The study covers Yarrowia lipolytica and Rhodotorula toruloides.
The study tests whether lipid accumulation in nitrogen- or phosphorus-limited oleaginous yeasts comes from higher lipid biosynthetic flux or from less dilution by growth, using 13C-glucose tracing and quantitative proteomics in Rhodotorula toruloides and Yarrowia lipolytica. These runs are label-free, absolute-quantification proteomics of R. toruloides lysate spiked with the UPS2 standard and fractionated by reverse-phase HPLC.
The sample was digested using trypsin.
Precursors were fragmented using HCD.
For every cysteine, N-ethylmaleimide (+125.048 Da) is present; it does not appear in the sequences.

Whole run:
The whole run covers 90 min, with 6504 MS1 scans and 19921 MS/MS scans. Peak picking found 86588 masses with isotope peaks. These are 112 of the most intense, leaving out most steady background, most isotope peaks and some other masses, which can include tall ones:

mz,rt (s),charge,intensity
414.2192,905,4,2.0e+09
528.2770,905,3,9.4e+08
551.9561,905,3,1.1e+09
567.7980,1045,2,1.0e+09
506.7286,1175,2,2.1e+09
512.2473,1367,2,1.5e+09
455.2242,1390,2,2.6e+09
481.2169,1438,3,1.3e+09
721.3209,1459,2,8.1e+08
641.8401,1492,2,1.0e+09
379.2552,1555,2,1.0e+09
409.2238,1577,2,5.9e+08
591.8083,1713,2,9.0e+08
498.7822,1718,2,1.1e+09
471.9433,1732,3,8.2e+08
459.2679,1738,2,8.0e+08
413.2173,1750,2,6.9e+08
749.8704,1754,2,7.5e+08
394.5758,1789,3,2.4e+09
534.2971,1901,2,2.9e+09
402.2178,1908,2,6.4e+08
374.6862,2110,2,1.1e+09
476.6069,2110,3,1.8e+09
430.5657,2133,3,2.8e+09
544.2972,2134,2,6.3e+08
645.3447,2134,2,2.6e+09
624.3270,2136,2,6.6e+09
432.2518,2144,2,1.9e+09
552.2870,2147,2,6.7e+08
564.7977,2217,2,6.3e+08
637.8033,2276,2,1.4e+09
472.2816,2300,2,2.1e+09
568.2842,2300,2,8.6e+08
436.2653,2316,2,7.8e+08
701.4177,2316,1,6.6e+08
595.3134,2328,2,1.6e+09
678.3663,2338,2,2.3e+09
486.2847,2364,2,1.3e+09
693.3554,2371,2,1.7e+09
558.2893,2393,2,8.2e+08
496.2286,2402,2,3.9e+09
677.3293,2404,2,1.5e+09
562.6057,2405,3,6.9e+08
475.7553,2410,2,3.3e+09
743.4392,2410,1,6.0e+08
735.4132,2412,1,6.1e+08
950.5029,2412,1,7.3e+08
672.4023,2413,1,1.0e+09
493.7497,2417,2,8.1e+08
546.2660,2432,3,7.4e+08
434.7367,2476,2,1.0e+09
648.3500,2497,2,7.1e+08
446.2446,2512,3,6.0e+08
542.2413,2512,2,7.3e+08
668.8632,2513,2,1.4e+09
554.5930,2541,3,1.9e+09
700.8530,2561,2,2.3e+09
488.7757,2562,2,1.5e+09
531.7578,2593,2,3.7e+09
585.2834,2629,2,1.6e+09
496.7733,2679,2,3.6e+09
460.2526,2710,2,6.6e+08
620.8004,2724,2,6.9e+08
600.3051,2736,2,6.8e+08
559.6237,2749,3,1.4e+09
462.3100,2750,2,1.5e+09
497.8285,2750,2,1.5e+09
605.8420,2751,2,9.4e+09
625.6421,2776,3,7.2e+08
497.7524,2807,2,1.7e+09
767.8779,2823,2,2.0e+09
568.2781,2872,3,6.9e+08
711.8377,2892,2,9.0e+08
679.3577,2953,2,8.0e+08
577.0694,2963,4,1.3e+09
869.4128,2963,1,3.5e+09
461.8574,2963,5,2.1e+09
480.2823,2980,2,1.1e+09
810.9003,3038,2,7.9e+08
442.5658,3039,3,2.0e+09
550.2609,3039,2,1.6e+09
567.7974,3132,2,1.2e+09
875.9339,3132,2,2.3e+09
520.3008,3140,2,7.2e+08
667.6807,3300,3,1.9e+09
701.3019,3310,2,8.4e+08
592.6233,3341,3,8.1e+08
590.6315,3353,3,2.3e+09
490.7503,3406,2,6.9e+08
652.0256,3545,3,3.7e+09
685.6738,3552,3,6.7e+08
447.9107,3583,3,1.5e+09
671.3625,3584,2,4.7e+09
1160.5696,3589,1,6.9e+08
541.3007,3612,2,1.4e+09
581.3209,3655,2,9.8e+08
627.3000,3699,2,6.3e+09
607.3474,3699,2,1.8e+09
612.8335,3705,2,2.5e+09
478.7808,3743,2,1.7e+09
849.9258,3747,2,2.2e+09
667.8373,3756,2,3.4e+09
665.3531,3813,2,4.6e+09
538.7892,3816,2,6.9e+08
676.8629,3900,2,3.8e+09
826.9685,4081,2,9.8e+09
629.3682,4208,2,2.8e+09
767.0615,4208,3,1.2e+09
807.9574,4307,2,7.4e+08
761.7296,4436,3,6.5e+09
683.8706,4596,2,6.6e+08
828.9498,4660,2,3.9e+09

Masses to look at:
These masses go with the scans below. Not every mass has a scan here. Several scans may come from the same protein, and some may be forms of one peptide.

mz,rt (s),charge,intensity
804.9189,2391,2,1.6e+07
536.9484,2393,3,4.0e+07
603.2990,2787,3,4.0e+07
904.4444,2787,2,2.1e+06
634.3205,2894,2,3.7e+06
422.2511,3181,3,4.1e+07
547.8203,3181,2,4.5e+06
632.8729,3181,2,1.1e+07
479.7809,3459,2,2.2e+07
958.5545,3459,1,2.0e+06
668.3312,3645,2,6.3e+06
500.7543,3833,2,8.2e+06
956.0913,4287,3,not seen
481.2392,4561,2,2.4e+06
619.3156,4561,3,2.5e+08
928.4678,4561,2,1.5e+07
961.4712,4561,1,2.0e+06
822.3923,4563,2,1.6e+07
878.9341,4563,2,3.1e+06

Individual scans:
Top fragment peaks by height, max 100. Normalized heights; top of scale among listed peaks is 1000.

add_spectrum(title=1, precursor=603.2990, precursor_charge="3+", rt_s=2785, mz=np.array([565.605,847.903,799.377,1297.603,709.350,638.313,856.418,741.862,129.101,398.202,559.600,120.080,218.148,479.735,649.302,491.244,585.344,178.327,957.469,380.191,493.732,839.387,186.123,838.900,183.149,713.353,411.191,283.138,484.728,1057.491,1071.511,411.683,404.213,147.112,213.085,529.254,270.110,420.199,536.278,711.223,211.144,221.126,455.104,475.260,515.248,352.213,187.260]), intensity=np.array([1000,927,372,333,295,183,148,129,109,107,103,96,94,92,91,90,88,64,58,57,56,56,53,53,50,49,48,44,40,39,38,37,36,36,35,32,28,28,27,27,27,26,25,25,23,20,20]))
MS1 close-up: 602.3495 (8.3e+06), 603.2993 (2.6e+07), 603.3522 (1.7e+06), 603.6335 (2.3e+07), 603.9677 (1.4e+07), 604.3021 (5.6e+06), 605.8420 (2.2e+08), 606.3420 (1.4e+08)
What each peak is:
565.605 → y16+++
847.903 → y16++
799.377 → y15++
1297.603 → y12
709.350 → y7
638.313 → y6
856.418 → y8
741.862 → y14++
129.101 → y1-H2O
398.202 → internal PDGK
120.080 → F immonium
218.148 → y2
649.302 → y12++
491.244 → y5
957.469 → y9
839.387 → y8-NH3
186.123 → internal GK
838.900 → y16-H2O++
183.149 → a2
713.353 → y13++
1071.511 → y10
404.213 → y4
147.112 → y1
213.085 → internal PD
270.110 → internal PDG
420.199 → y8-NH3++
211.144 → b2
Proposed peptide: IPDGKPENTFAFSGEAK (0.99)

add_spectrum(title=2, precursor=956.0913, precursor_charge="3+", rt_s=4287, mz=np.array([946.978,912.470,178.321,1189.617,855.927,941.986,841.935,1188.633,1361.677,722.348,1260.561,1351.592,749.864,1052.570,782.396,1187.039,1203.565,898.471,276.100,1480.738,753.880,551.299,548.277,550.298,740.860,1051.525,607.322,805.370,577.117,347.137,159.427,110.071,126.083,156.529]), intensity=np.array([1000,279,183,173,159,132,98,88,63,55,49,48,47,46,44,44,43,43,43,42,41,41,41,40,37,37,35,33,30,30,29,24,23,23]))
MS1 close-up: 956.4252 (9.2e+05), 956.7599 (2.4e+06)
What each peak is:
1260.561 → y23++
1351.592 → y11
1187.039 → y22++
276.100 → b2
347.137 → b3
110.071 → H immonium
Proposed peptide: M(+15.99)QAFATSTYGADALATDGLETMHYER (0.60)

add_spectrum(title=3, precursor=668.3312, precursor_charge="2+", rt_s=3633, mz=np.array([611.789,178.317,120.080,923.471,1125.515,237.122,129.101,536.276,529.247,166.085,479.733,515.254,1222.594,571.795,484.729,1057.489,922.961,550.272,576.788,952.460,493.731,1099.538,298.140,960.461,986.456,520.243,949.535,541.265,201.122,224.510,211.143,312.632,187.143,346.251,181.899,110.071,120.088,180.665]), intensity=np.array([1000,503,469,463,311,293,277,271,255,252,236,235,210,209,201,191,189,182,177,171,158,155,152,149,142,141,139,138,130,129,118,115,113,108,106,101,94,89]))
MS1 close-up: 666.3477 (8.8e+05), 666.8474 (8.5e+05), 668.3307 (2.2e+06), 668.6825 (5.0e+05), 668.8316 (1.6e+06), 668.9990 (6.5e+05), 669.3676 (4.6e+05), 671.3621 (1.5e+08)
Relative to scan 1, the neutral mass is about 472.23 Da lighter. Recurring here: scan 1's b2. Shifted by that mass, divided by the ion's charge: that scan's y6 to 166.085 (y1 here), y7 to 237.122 (y2 here), y16++ to 611.789 (y11++ here).
What each peak is:
611.789 → y11++
120.080 → F immonium
1125.515 → y10
237.122 → y2
166.085 → y1
550.272 → b10++
576.788 → b11-H2O++
952.460 → b9
1099.538 → b10
541.265 → b10-H2O++
211.143 → b2
Proposed peptide: IPDGKPENTFAF (0.80)

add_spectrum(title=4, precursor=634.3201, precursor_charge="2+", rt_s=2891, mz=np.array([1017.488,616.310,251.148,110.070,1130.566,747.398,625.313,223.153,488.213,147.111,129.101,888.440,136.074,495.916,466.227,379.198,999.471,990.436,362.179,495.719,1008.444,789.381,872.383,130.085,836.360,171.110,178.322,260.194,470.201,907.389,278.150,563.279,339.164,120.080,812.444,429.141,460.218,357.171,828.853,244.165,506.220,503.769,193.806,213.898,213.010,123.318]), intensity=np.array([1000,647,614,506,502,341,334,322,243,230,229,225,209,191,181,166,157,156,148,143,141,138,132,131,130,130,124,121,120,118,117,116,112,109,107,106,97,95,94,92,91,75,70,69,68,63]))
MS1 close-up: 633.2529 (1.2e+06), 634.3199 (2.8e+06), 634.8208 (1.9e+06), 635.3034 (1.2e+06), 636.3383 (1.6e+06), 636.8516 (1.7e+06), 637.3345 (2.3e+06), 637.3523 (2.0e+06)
What each peak is:
1017.488 → y8
251.148 → b2
110.070 → H immonium
1130.566 → y9
625.313 → precursor-H2O++
223.153 → a2
147.111 → y1
129.101 → y1-H2O
888.440 → y7
999.471 → y8-H2O
990.436 → b8-H2O
362.179 → b3-H2O
495.719 → b8-H2O++
1008.444 → b8
789.381 → y6
130.085 → y1-NH3
836.360 → b6
260.194 → y2
907.389 → b7
429.141 → internal CEA
Proposed peptide: HLEVCEATLK (0.99)

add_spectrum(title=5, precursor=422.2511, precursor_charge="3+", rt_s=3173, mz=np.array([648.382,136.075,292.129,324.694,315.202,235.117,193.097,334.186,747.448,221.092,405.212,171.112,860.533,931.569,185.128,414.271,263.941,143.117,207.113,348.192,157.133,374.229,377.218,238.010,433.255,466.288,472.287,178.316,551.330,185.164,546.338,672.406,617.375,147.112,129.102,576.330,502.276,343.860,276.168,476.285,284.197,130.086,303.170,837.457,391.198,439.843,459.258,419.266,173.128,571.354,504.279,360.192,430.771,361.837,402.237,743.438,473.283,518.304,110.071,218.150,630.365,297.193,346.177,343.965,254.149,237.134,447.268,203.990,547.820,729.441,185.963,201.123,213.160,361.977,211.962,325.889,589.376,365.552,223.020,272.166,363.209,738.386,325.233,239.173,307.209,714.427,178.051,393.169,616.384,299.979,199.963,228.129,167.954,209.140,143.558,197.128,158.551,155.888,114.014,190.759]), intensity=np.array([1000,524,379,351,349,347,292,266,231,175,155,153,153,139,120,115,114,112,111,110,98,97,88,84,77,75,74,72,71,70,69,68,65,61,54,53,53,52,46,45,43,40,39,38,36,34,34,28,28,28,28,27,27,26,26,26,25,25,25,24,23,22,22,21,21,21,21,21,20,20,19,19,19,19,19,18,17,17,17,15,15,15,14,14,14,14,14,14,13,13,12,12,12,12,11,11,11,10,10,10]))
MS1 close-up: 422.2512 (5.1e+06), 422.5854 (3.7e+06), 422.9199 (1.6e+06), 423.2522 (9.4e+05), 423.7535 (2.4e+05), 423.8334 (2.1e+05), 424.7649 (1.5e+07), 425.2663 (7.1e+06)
What each peak is:
648.382 → y6
136.075 → Y immonium
292.129 → internal GYA
324.694 → y6++
315.202 → y3
235.117 → internal PH
193.097 → internal GY-CO
334.186 → internal VPH
747.448 → y7
221.092 → internal GY
405.212 → b4
171.112 → b2
860.533 → y8
931.569 → y9
185.128 → internal AL
414.271 → y4
143.117 → a2
348.192 → internal YAL
157.133 → internal AL-CO
374.229 → y7++
377.218 → a4
433.255 → internal VPHV
466.288 → y9++
551.330 → y5
185.164 → internal LV-CO
147.112 → y1
129.102 → y1-H2O
576.330 → y11++
502.276 → internal PHVPA
276.168 → y5++
284.197 → internal ALV
130.086 → y1-NH3
430.771 → y8++
110.071 → H immonium
218.150 → y2
297.193 → y3-H2O
237.134 → internal HV
447.268 → internal LVPH
547.820 → y10++
201.123 → y2-NH3
213.160 → internal LV
365.552 → y10+++
209.140 → internal HV-CO
197.128 → internal VP
Proposed peptide: LGYALVPHVPAK (0.99)

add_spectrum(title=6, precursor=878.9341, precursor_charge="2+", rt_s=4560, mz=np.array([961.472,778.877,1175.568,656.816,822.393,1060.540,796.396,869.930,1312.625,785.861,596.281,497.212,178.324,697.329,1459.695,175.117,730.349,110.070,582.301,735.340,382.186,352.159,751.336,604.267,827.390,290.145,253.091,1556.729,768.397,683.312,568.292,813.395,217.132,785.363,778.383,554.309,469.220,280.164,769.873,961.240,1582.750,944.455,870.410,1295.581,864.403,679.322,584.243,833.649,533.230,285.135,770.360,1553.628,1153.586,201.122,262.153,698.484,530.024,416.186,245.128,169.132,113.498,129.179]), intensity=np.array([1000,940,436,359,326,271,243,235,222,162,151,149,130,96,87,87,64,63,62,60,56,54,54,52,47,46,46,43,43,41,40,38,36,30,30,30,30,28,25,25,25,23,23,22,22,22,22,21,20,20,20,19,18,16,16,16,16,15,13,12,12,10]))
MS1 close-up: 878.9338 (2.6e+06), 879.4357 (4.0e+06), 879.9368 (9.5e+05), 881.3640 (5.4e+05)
What each peak is:
961.472 → y8
778.877 → y13++
1175.568 → y10
656.816 → y11++
822.393 → y14++
1060.540 → y9
796.396 → b7
869.930 → precursor-H2O++
1312.625 → y11
596.281 → internal PFHDV
497.212 → internal PFHD
697.329 → b6
1459.695 → y12
175.117 → y1
730.349 → y12++
110.070 → H immonium
582.301 → b5
382.186 → internal PFH
352.159 → internal HDV
751.336 → y6
604.267 → y5
290.145 → y2
253.091 → internal HD
768.397 → a7
217.132 → internal PF-CO
778.383 → b7-H2O
554.309 → a5
469.220 → internal SPFH
280.164 → b3-H2O
769.873 → y13-H2O++
1582.750 → b14
679.322 → b6-H2O
533.230 → y4
285.135 → internal FH
770.360 → y13-NH3++
201.122 → b2
245.128 → internal PF
Proposed peptide: ISPFHDVPLFANEDR (0.99)

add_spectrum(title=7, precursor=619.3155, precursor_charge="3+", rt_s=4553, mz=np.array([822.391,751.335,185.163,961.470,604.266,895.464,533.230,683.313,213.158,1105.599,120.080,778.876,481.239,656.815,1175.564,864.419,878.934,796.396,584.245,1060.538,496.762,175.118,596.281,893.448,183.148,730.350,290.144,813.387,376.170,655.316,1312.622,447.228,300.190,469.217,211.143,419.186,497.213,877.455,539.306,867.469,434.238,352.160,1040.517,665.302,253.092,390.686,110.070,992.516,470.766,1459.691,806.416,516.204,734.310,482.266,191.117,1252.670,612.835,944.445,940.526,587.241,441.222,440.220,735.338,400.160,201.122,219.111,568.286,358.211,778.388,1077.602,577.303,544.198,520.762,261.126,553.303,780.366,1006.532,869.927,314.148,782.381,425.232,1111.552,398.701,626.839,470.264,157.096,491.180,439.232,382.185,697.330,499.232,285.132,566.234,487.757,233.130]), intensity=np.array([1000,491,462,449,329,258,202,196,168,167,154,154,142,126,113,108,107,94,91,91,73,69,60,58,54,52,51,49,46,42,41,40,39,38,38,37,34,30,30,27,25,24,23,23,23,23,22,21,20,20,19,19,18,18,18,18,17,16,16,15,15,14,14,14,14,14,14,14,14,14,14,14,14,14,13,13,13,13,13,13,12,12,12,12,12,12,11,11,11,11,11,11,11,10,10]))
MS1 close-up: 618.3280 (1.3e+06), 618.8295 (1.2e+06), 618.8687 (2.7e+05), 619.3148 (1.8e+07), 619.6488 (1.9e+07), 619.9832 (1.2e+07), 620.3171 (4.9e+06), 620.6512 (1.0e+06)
Compared with scan 6, this peptide measures about 99.07 Da heavier. Shared peaks include scan 6's y9, y10, y11, y11++, y12, y12++, y13++ and y14++. Moved by the same mass: scan 6's b2 to 300.190 (b3 here), b6 to 796.396 (b7 here), b7 to 895.464 (b8 here).
What each peak is:
822.391 → y14++
751.335 → y6
185.163 → a2
961.470 → y8
604.266 → y5
895.464 → b8
533.230 → y4
213.158 → b2
1105.599 → b10
120.080 → F immonium
778.876 → y13++
481.239 → y8++
656.815 → y11++
1175.564 → y10
864.419 → y7
878.934 → y15++
796.396 → b7
1060.538 → y9
496.762 → b9++
175.118 → y1
596.281 → internal PFHDV
183.148 → internal PL-CO
730.350 → y12++
290.144 → y2
813.387 → y14-H2O++
376.170 → y6++
1312.622 → y11
300.190 → b3
469.217 → internal SPFH
211.143 → internal PL
419.186 → y3
497.213 → internal PFHD
877.455 → b8-H2O
867.469 → a8
352.160 → internal HDV
253.092 → internal HD
110.070 → H immonium
992.516 → b9
1459.691 → y12
516.204 → y4-NH3
734.310 → y6-NH3
191.117 → internal FA-CO
1252.670 → b11
944.445 → y8-NH3
587.241 → y5-NH3
400.160 → internal FHD
201.122 → internal IS
219.111 → internal FA
358.211 → internal PLF
778.388 → b7-H2O
1077.602 → a10
553.303 → b10++
869.927 → y15-H2O++
398.701 → b7++
626.839 → b11++
439.232 → b8-H2O++
382.185 → internal PFH
499.232 → internal FHDV
285.132 → internal FH
487.757 → b9-H2O++
Proposed peptide: VISPFHDVPLFANEDR (0.90); or IVSPFHDVPLFANEDR (0.05)

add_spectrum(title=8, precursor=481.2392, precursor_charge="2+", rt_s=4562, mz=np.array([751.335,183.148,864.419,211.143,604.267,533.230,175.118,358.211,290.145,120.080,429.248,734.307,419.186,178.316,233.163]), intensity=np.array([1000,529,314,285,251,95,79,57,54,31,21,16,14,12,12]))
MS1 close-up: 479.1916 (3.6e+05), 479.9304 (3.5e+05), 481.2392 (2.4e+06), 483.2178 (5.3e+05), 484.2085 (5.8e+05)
Relative to scan 6, this peptide measures about 795.39 Da lighter. Recurring here: scan 6's y1, y2, y4, y5 and y6.
What each peak is:
751.335 → y6
183.148 → a2
864.419 → y7
211.143 → b2
604.267 → y5
533.230 → y4
175.118 → y1
358.211 → b3
290.145 → y2
120.080 → F immonium
429.248 → b4
734.307 → y6-NH3
419.186 → y3
Proposed peptide: PLFANEDR (0.99)

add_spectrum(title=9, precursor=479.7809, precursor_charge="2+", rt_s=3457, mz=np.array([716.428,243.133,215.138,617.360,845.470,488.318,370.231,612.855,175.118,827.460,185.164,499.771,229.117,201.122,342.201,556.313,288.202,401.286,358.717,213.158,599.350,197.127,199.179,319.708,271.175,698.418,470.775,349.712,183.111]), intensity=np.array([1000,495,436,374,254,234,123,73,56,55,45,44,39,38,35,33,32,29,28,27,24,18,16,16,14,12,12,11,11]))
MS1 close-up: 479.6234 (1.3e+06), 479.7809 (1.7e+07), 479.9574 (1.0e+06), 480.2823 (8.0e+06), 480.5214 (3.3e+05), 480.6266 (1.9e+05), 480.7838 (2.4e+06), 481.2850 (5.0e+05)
What each peak is:
716.428 → y6
243.133 → b2
215.138 → a2
617.360 → y5
845.470 → y7
488.318 → y4
175.118 → y1
827.460 → y7-H2O
229.117 → internal EV
201.122 → internal SI
342.201 → b3
288.202 → y2
401.286 → y3
358.717 → y6++
599.350 → y5-H2O
271.175 → y2-NH3
698.418 → y6-H2O
470.775 → precursor-H2O++
349.712 → y6-H2O++
183.111 → internal SI-H2O
Proposed peptide: LEVESIIR (0.99)

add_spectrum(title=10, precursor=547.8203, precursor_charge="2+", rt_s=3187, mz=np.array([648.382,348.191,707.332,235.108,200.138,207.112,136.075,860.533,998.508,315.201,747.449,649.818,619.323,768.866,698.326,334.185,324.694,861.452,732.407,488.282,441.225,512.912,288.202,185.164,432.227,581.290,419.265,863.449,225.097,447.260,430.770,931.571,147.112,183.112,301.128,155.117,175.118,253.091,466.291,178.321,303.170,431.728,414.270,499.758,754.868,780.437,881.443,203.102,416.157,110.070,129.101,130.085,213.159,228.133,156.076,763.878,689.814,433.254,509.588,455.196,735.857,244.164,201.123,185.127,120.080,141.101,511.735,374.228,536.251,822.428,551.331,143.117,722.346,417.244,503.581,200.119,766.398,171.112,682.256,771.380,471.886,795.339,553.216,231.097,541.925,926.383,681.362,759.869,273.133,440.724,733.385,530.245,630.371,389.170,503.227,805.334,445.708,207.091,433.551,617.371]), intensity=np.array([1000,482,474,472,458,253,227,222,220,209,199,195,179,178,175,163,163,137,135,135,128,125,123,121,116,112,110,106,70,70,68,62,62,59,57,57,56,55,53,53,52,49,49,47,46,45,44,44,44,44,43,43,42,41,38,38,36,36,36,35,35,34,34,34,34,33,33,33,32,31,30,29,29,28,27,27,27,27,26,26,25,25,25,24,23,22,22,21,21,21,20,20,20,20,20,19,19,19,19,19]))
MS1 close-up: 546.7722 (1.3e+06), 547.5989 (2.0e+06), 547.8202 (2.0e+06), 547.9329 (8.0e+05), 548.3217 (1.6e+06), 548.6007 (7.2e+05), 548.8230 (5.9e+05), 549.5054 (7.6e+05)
Compared with scan 5, the neutral mass is about 170.11 Da lighter. The two peak together, so the shorter may have broken off the longer in the ion source. The peaks in common include scan 5's y6, y6++, y7, y7++, y8, y8++, y9 and y9++. Shifted by that mass: scan 5's b4 to 235.108 (b2 here).
What each peak is:
648.382 → y6
348.191 → b3
235.108 → b2
200.138 → y2-H2O
207.112 → a2
136.075 → Y immonium
860.533 → y8
315.201 → y3
747.449 → y7
334.185 → internal VPH
324.694 → y6++
185.164 → internal LV-CO
419.265 → a4
447.260 → b4
430.770 → y8++
931.571 → y9
147.112 → y1
466.291 → y9++
414.270 → y4
780.437 → b7
110.070 → H immonium
129.101 → y1-H2O
130.085 → y1-NH3
213.159 → internal LV
433.254 → internal VPHV
201.123 → y2-NH3
185.127 → internal AL
374.228 → y7++
551.331 → y5
Proposed peptide: YALVPHVPAK (0.99)

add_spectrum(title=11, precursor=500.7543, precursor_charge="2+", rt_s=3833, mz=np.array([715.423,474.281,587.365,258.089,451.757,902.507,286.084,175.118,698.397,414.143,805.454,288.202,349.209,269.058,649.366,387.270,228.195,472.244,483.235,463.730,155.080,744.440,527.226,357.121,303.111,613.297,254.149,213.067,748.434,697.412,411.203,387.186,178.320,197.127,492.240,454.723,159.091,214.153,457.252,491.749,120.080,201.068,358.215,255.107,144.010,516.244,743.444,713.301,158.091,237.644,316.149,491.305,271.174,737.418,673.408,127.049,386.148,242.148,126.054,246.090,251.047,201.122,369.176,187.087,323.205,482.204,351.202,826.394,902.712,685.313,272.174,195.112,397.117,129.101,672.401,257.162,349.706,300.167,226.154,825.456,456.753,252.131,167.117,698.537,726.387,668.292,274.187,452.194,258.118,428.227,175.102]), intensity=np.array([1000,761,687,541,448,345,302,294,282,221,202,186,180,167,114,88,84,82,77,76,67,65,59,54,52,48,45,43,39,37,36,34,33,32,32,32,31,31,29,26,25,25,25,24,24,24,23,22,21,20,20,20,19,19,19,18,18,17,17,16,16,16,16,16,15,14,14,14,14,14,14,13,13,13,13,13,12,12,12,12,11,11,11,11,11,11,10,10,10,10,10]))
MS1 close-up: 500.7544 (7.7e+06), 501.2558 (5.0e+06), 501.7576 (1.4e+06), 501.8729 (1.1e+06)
What each peak is:
715.423 → y5
474.281 → y3
587.365 → y4
258.089 → a2
286.084 → b2
175.118 → y1
698.397 → y5-NH3
414.143 → b3
288.202 → y2
472.244 → y6++
463.730 → y6-NH3++
527.226 → b4
357.121 → internal CQ
492.240 → precursor-NH3++
159.091 → W immonium
214.153 → internal QI-CO
457.252 → y3-NH3
491.749 → precursor-H2O++
358.215 → y5++
713.301 → b5
158.091 → y1-NH3
271.174 → y2-NH3
386.148 → a3
242.148 → internal QI
826.394 → b6
685.313 → a5
397.117 → b3-NH3
349.706 → y5-NH3++
428.227 → internal QIW
Proposed peptide: GCQIWLR (0.99)

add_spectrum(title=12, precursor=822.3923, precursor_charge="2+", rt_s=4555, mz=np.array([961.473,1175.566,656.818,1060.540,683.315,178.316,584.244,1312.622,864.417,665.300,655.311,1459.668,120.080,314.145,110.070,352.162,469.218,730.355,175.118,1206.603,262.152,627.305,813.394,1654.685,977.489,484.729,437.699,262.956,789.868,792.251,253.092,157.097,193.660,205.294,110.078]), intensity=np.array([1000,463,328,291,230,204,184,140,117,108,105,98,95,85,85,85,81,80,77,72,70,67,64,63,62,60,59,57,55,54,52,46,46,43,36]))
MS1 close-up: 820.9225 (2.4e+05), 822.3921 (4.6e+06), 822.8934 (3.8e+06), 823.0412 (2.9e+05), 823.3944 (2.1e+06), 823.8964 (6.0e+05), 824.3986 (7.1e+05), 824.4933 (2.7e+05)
Relative to scan 6, this peptide measures about 113.08 Da lighter. The two peak together, so the shorter may have broken off the longer in the ion source. The peaks in common include scan 6's y1, y8, y9, y10, y11, y11++ and y12++. Moved by the same mass: that scan's b5 to 469.218 (b4 here), b6 to 584.244 (b5 here), b7 to 683.315 (b6 here).
What each peak is:
961.473 → y8
1175.566 → y10
656.818 → y11++
1060.540 → y9
683.315 → b6
584.244 → b5
1312.622 → y11
864.417 → y7
665.300 → b6-H2O
120.080 → F immonium
314.145 → b3-H2O
110.070 → H immonium
352.162 → internal HDV
469.218 → b4
730.355 → y12++
175.118 → y1
813.394 → precursor-H2O++
253.092 → internal HD
157.097 → a2
Proposed peptide: SPFHDVPLFANEDR (0.99)

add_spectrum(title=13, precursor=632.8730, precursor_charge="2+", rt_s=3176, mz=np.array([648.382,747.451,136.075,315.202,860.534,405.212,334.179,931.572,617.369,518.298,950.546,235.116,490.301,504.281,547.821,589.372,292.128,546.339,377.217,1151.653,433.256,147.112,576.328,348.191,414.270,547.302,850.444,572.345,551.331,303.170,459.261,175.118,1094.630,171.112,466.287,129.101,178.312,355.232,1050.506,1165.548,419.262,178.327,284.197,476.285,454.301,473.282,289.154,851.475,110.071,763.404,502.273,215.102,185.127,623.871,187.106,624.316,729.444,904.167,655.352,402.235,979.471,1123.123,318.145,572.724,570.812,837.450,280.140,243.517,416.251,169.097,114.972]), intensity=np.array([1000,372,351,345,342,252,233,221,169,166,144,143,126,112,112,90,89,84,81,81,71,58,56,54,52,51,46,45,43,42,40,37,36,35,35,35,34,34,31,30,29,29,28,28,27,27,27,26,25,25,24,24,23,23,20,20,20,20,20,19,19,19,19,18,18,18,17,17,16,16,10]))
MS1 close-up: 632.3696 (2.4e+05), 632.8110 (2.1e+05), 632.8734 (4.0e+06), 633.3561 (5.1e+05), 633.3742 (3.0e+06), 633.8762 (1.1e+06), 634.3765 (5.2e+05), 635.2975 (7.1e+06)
The same neutral mass as scan 5, in a different charge state and at about the same time. Recurring here: scan 5's y5, y6, y7, y8, y9, y9++, y10++ and y11++.
What each peak is:
648.382 → y6
747.451 → y7
136.075 → Y immonium
315.202 → y3
860.534 → y8
405.212 → b4
334.179 → b3
931.572 → y9
617.369 → b6
518.298 → b5
950.546 → b9
235.116 → internal PH
490.301 → a5
547.821 → y10++
589.372 → a6
292.128 → internal GYA
377.217 → a4
1151.653 → y11
433.256 → internal VPHV
147.112 → y1
576.328 → y11++
348.191 → internal YAL
414.270 → y4
551.331 → y5
1094.630 → y10
171.112 → b2
466.287 → y9++
129.101 → y1-H2O
284.197 → internal ALV
851.475 → b8
110.071 → H immonium
502.273 → internal PHVPA
185.127 → internal AL
623.871 → precursor-H2O++
169.097 → internal PA
Proposed peptide: LGYALVPHVPAK (0.99)
Likely interfering peptide: VDAESWTTLSR (2+, m/z 632.81): y1 175.118, b2 215.102, y4 476.285, y6 763.404, y7 850.444, y10 1165.548

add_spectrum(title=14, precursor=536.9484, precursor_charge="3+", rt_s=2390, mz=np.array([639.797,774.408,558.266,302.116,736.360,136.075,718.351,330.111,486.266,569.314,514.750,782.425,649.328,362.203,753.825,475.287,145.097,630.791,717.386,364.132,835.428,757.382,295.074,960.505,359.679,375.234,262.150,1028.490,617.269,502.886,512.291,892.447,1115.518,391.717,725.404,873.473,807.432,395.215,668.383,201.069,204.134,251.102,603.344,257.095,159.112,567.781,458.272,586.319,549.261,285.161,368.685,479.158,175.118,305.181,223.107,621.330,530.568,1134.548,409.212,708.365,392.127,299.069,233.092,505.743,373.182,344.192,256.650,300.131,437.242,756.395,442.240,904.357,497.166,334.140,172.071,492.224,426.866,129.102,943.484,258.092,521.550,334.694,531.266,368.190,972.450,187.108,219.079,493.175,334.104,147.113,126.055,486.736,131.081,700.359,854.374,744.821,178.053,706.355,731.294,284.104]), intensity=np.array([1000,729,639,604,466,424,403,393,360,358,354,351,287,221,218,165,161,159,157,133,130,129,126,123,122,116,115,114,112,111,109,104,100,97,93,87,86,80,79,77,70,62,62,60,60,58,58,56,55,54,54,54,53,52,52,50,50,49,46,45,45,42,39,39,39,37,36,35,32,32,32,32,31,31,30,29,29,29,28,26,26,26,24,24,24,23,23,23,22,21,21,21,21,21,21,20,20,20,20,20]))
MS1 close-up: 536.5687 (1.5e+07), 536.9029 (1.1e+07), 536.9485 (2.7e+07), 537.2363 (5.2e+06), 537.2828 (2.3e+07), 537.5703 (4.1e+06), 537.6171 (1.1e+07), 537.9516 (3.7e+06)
What each peak is:
774.408 → y8
736.360 → b6
136.075 → Y immonium
718.351 → b6-H2O
486.266 → b4
649.328 → b5
362.203 → y4
475.287 → y5
717.386 → y7
835.428 → b7
757.382 → y8-NH3
960.505 → y10
359.679 → b6-H2O++
892.447 → b8
873.473 → y9
807.432 → a7
204.134 → y2
603.344 → y6
567.781 → b10++
458.272 → a4
586.319 → y6-NH3
368.685 → b6++
305.181 → y3
621.330 → a5
1134.548 → b10
409.212 → b7-H2O++
708.365 → a6
373.182 → b3
344.192 → y4-H2O
300.131 → internal GNQ
437.242 → y9++
756.395 → y8-H2O
129.102 → y1-H2O
943.484 → y10-NH3
187.108 → y2-NH3
147.113 → y1
700.359 → y7-NH3
Proposed peptide: RDTIYSVGNQIGTGK (0.99)

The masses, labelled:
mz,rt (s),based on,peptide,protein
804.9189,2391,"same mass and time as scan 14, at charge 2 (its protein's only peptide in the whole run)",RDTIYSVGNQIGTGK,Serine/threonine-protein kinase RIO2 (A0A0K3CBQ7) (rests on one peptide)
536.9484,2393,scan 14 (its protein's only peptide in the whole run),RDTIYSVGNQIGTGK,Serine/threonine-protein kinase RIO2 (A0A0K3CBQ7) (rests on one peptide)
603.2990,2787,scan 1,IPDGKPENTFAFSGEAK,Inorganic pyrophosphatase (A0A2T0A5B7)
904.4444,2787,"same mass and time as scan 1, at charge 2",IPDGKPENTFAFSGEAK,Inorganic pyrophosphatase (A0A2T0A5B7)
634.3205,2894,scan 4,HLEVCEATLK,Ribosomal protein L16p/L10e-domain containing protein (A0A2T0AE58)
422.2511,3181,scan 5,LGYALVPHVPAK,Ribosomal protein L16p/L10e-domain containing protein (A0A2T0AE58)
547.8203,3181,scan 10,YALVPHVPAK,Ribosomal protein L16p/L10e-domain containing protein (A0A2T0AE58)
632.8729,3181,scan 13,LGYALVPHVPAK,Ribosomal protein L16p/L10e-domain containing protein (A0A2T0AE58)
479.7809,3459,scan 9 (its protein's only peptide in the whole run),LEVESIIR,RHTO0S24e01024g1_1 (A0A061BGW9) (rests on one peptide)
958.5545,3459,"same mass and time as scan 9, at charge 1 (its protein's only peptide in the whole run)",LEVESIIR,RHTO0S24e01024g1_1 (A0A061BGW9) (rests on one peptide)
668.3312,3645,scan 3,IPDGKPENTFAF (uncertain),"Inorganic pyrophosphatase (A0A2T0A5B7), if the peptide is right"
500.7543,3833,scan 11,GCQIWLR,Ribosomal protein L16p/L10e-domain containing protein (A0A2T0AE58)
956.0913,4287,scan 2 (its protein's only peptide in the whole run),M(+15.99)QAFATSTYGADALATDGLETMHYER (uncertain),"RHTO0S10e05644g1_1 (A0A061BDV5), if the peptide is right (rests on one peptide)"
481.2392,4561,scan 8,PLFANEDR,Inorganic pyrophosphatase (A0A2T0A5B7)
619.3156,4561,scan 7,VISPFHDVPLFANEDR,Inorganic pyrophosphatase (A0A2T0A5B7)
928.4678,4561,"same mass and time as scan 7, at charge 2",VISPFHDVPLFANEDR,Inorganic pyrophosphatase (A0A2T0A5B7)
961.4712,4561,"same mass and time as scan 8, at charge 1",PLFANEDR,Inorganic pyrophosphatase (A0A2T0A5B7)
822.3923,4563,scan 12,SPFHDVPLFANEDR,Inorganic pyrophosphatase (A0A2T0A5B7)
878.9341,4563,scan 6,ISPFHDVPLFANEDR,Inorganic pyrophosphatase (A0A2T0A5B7)

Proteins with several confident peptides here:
- Scans 1, 6, 7, 8 and 12: 5 peptides of Inorganic pyrophosphatase (AAT19DRAFT_15879, A0A2T0A5B7). These scans cover residues 26-41 and 195-211 of its 286 residues. Scan 3 may belong here too.
- Scans 4, 5, 10, 11 and 13: 4 peptides of Ribosomal protein L16p/L10e-domain containing protein (AAT19DRAFT_13318, A0A2T0AE58). These scans cover residues 98-107, 115-121 and 218-229 of its 256 residues.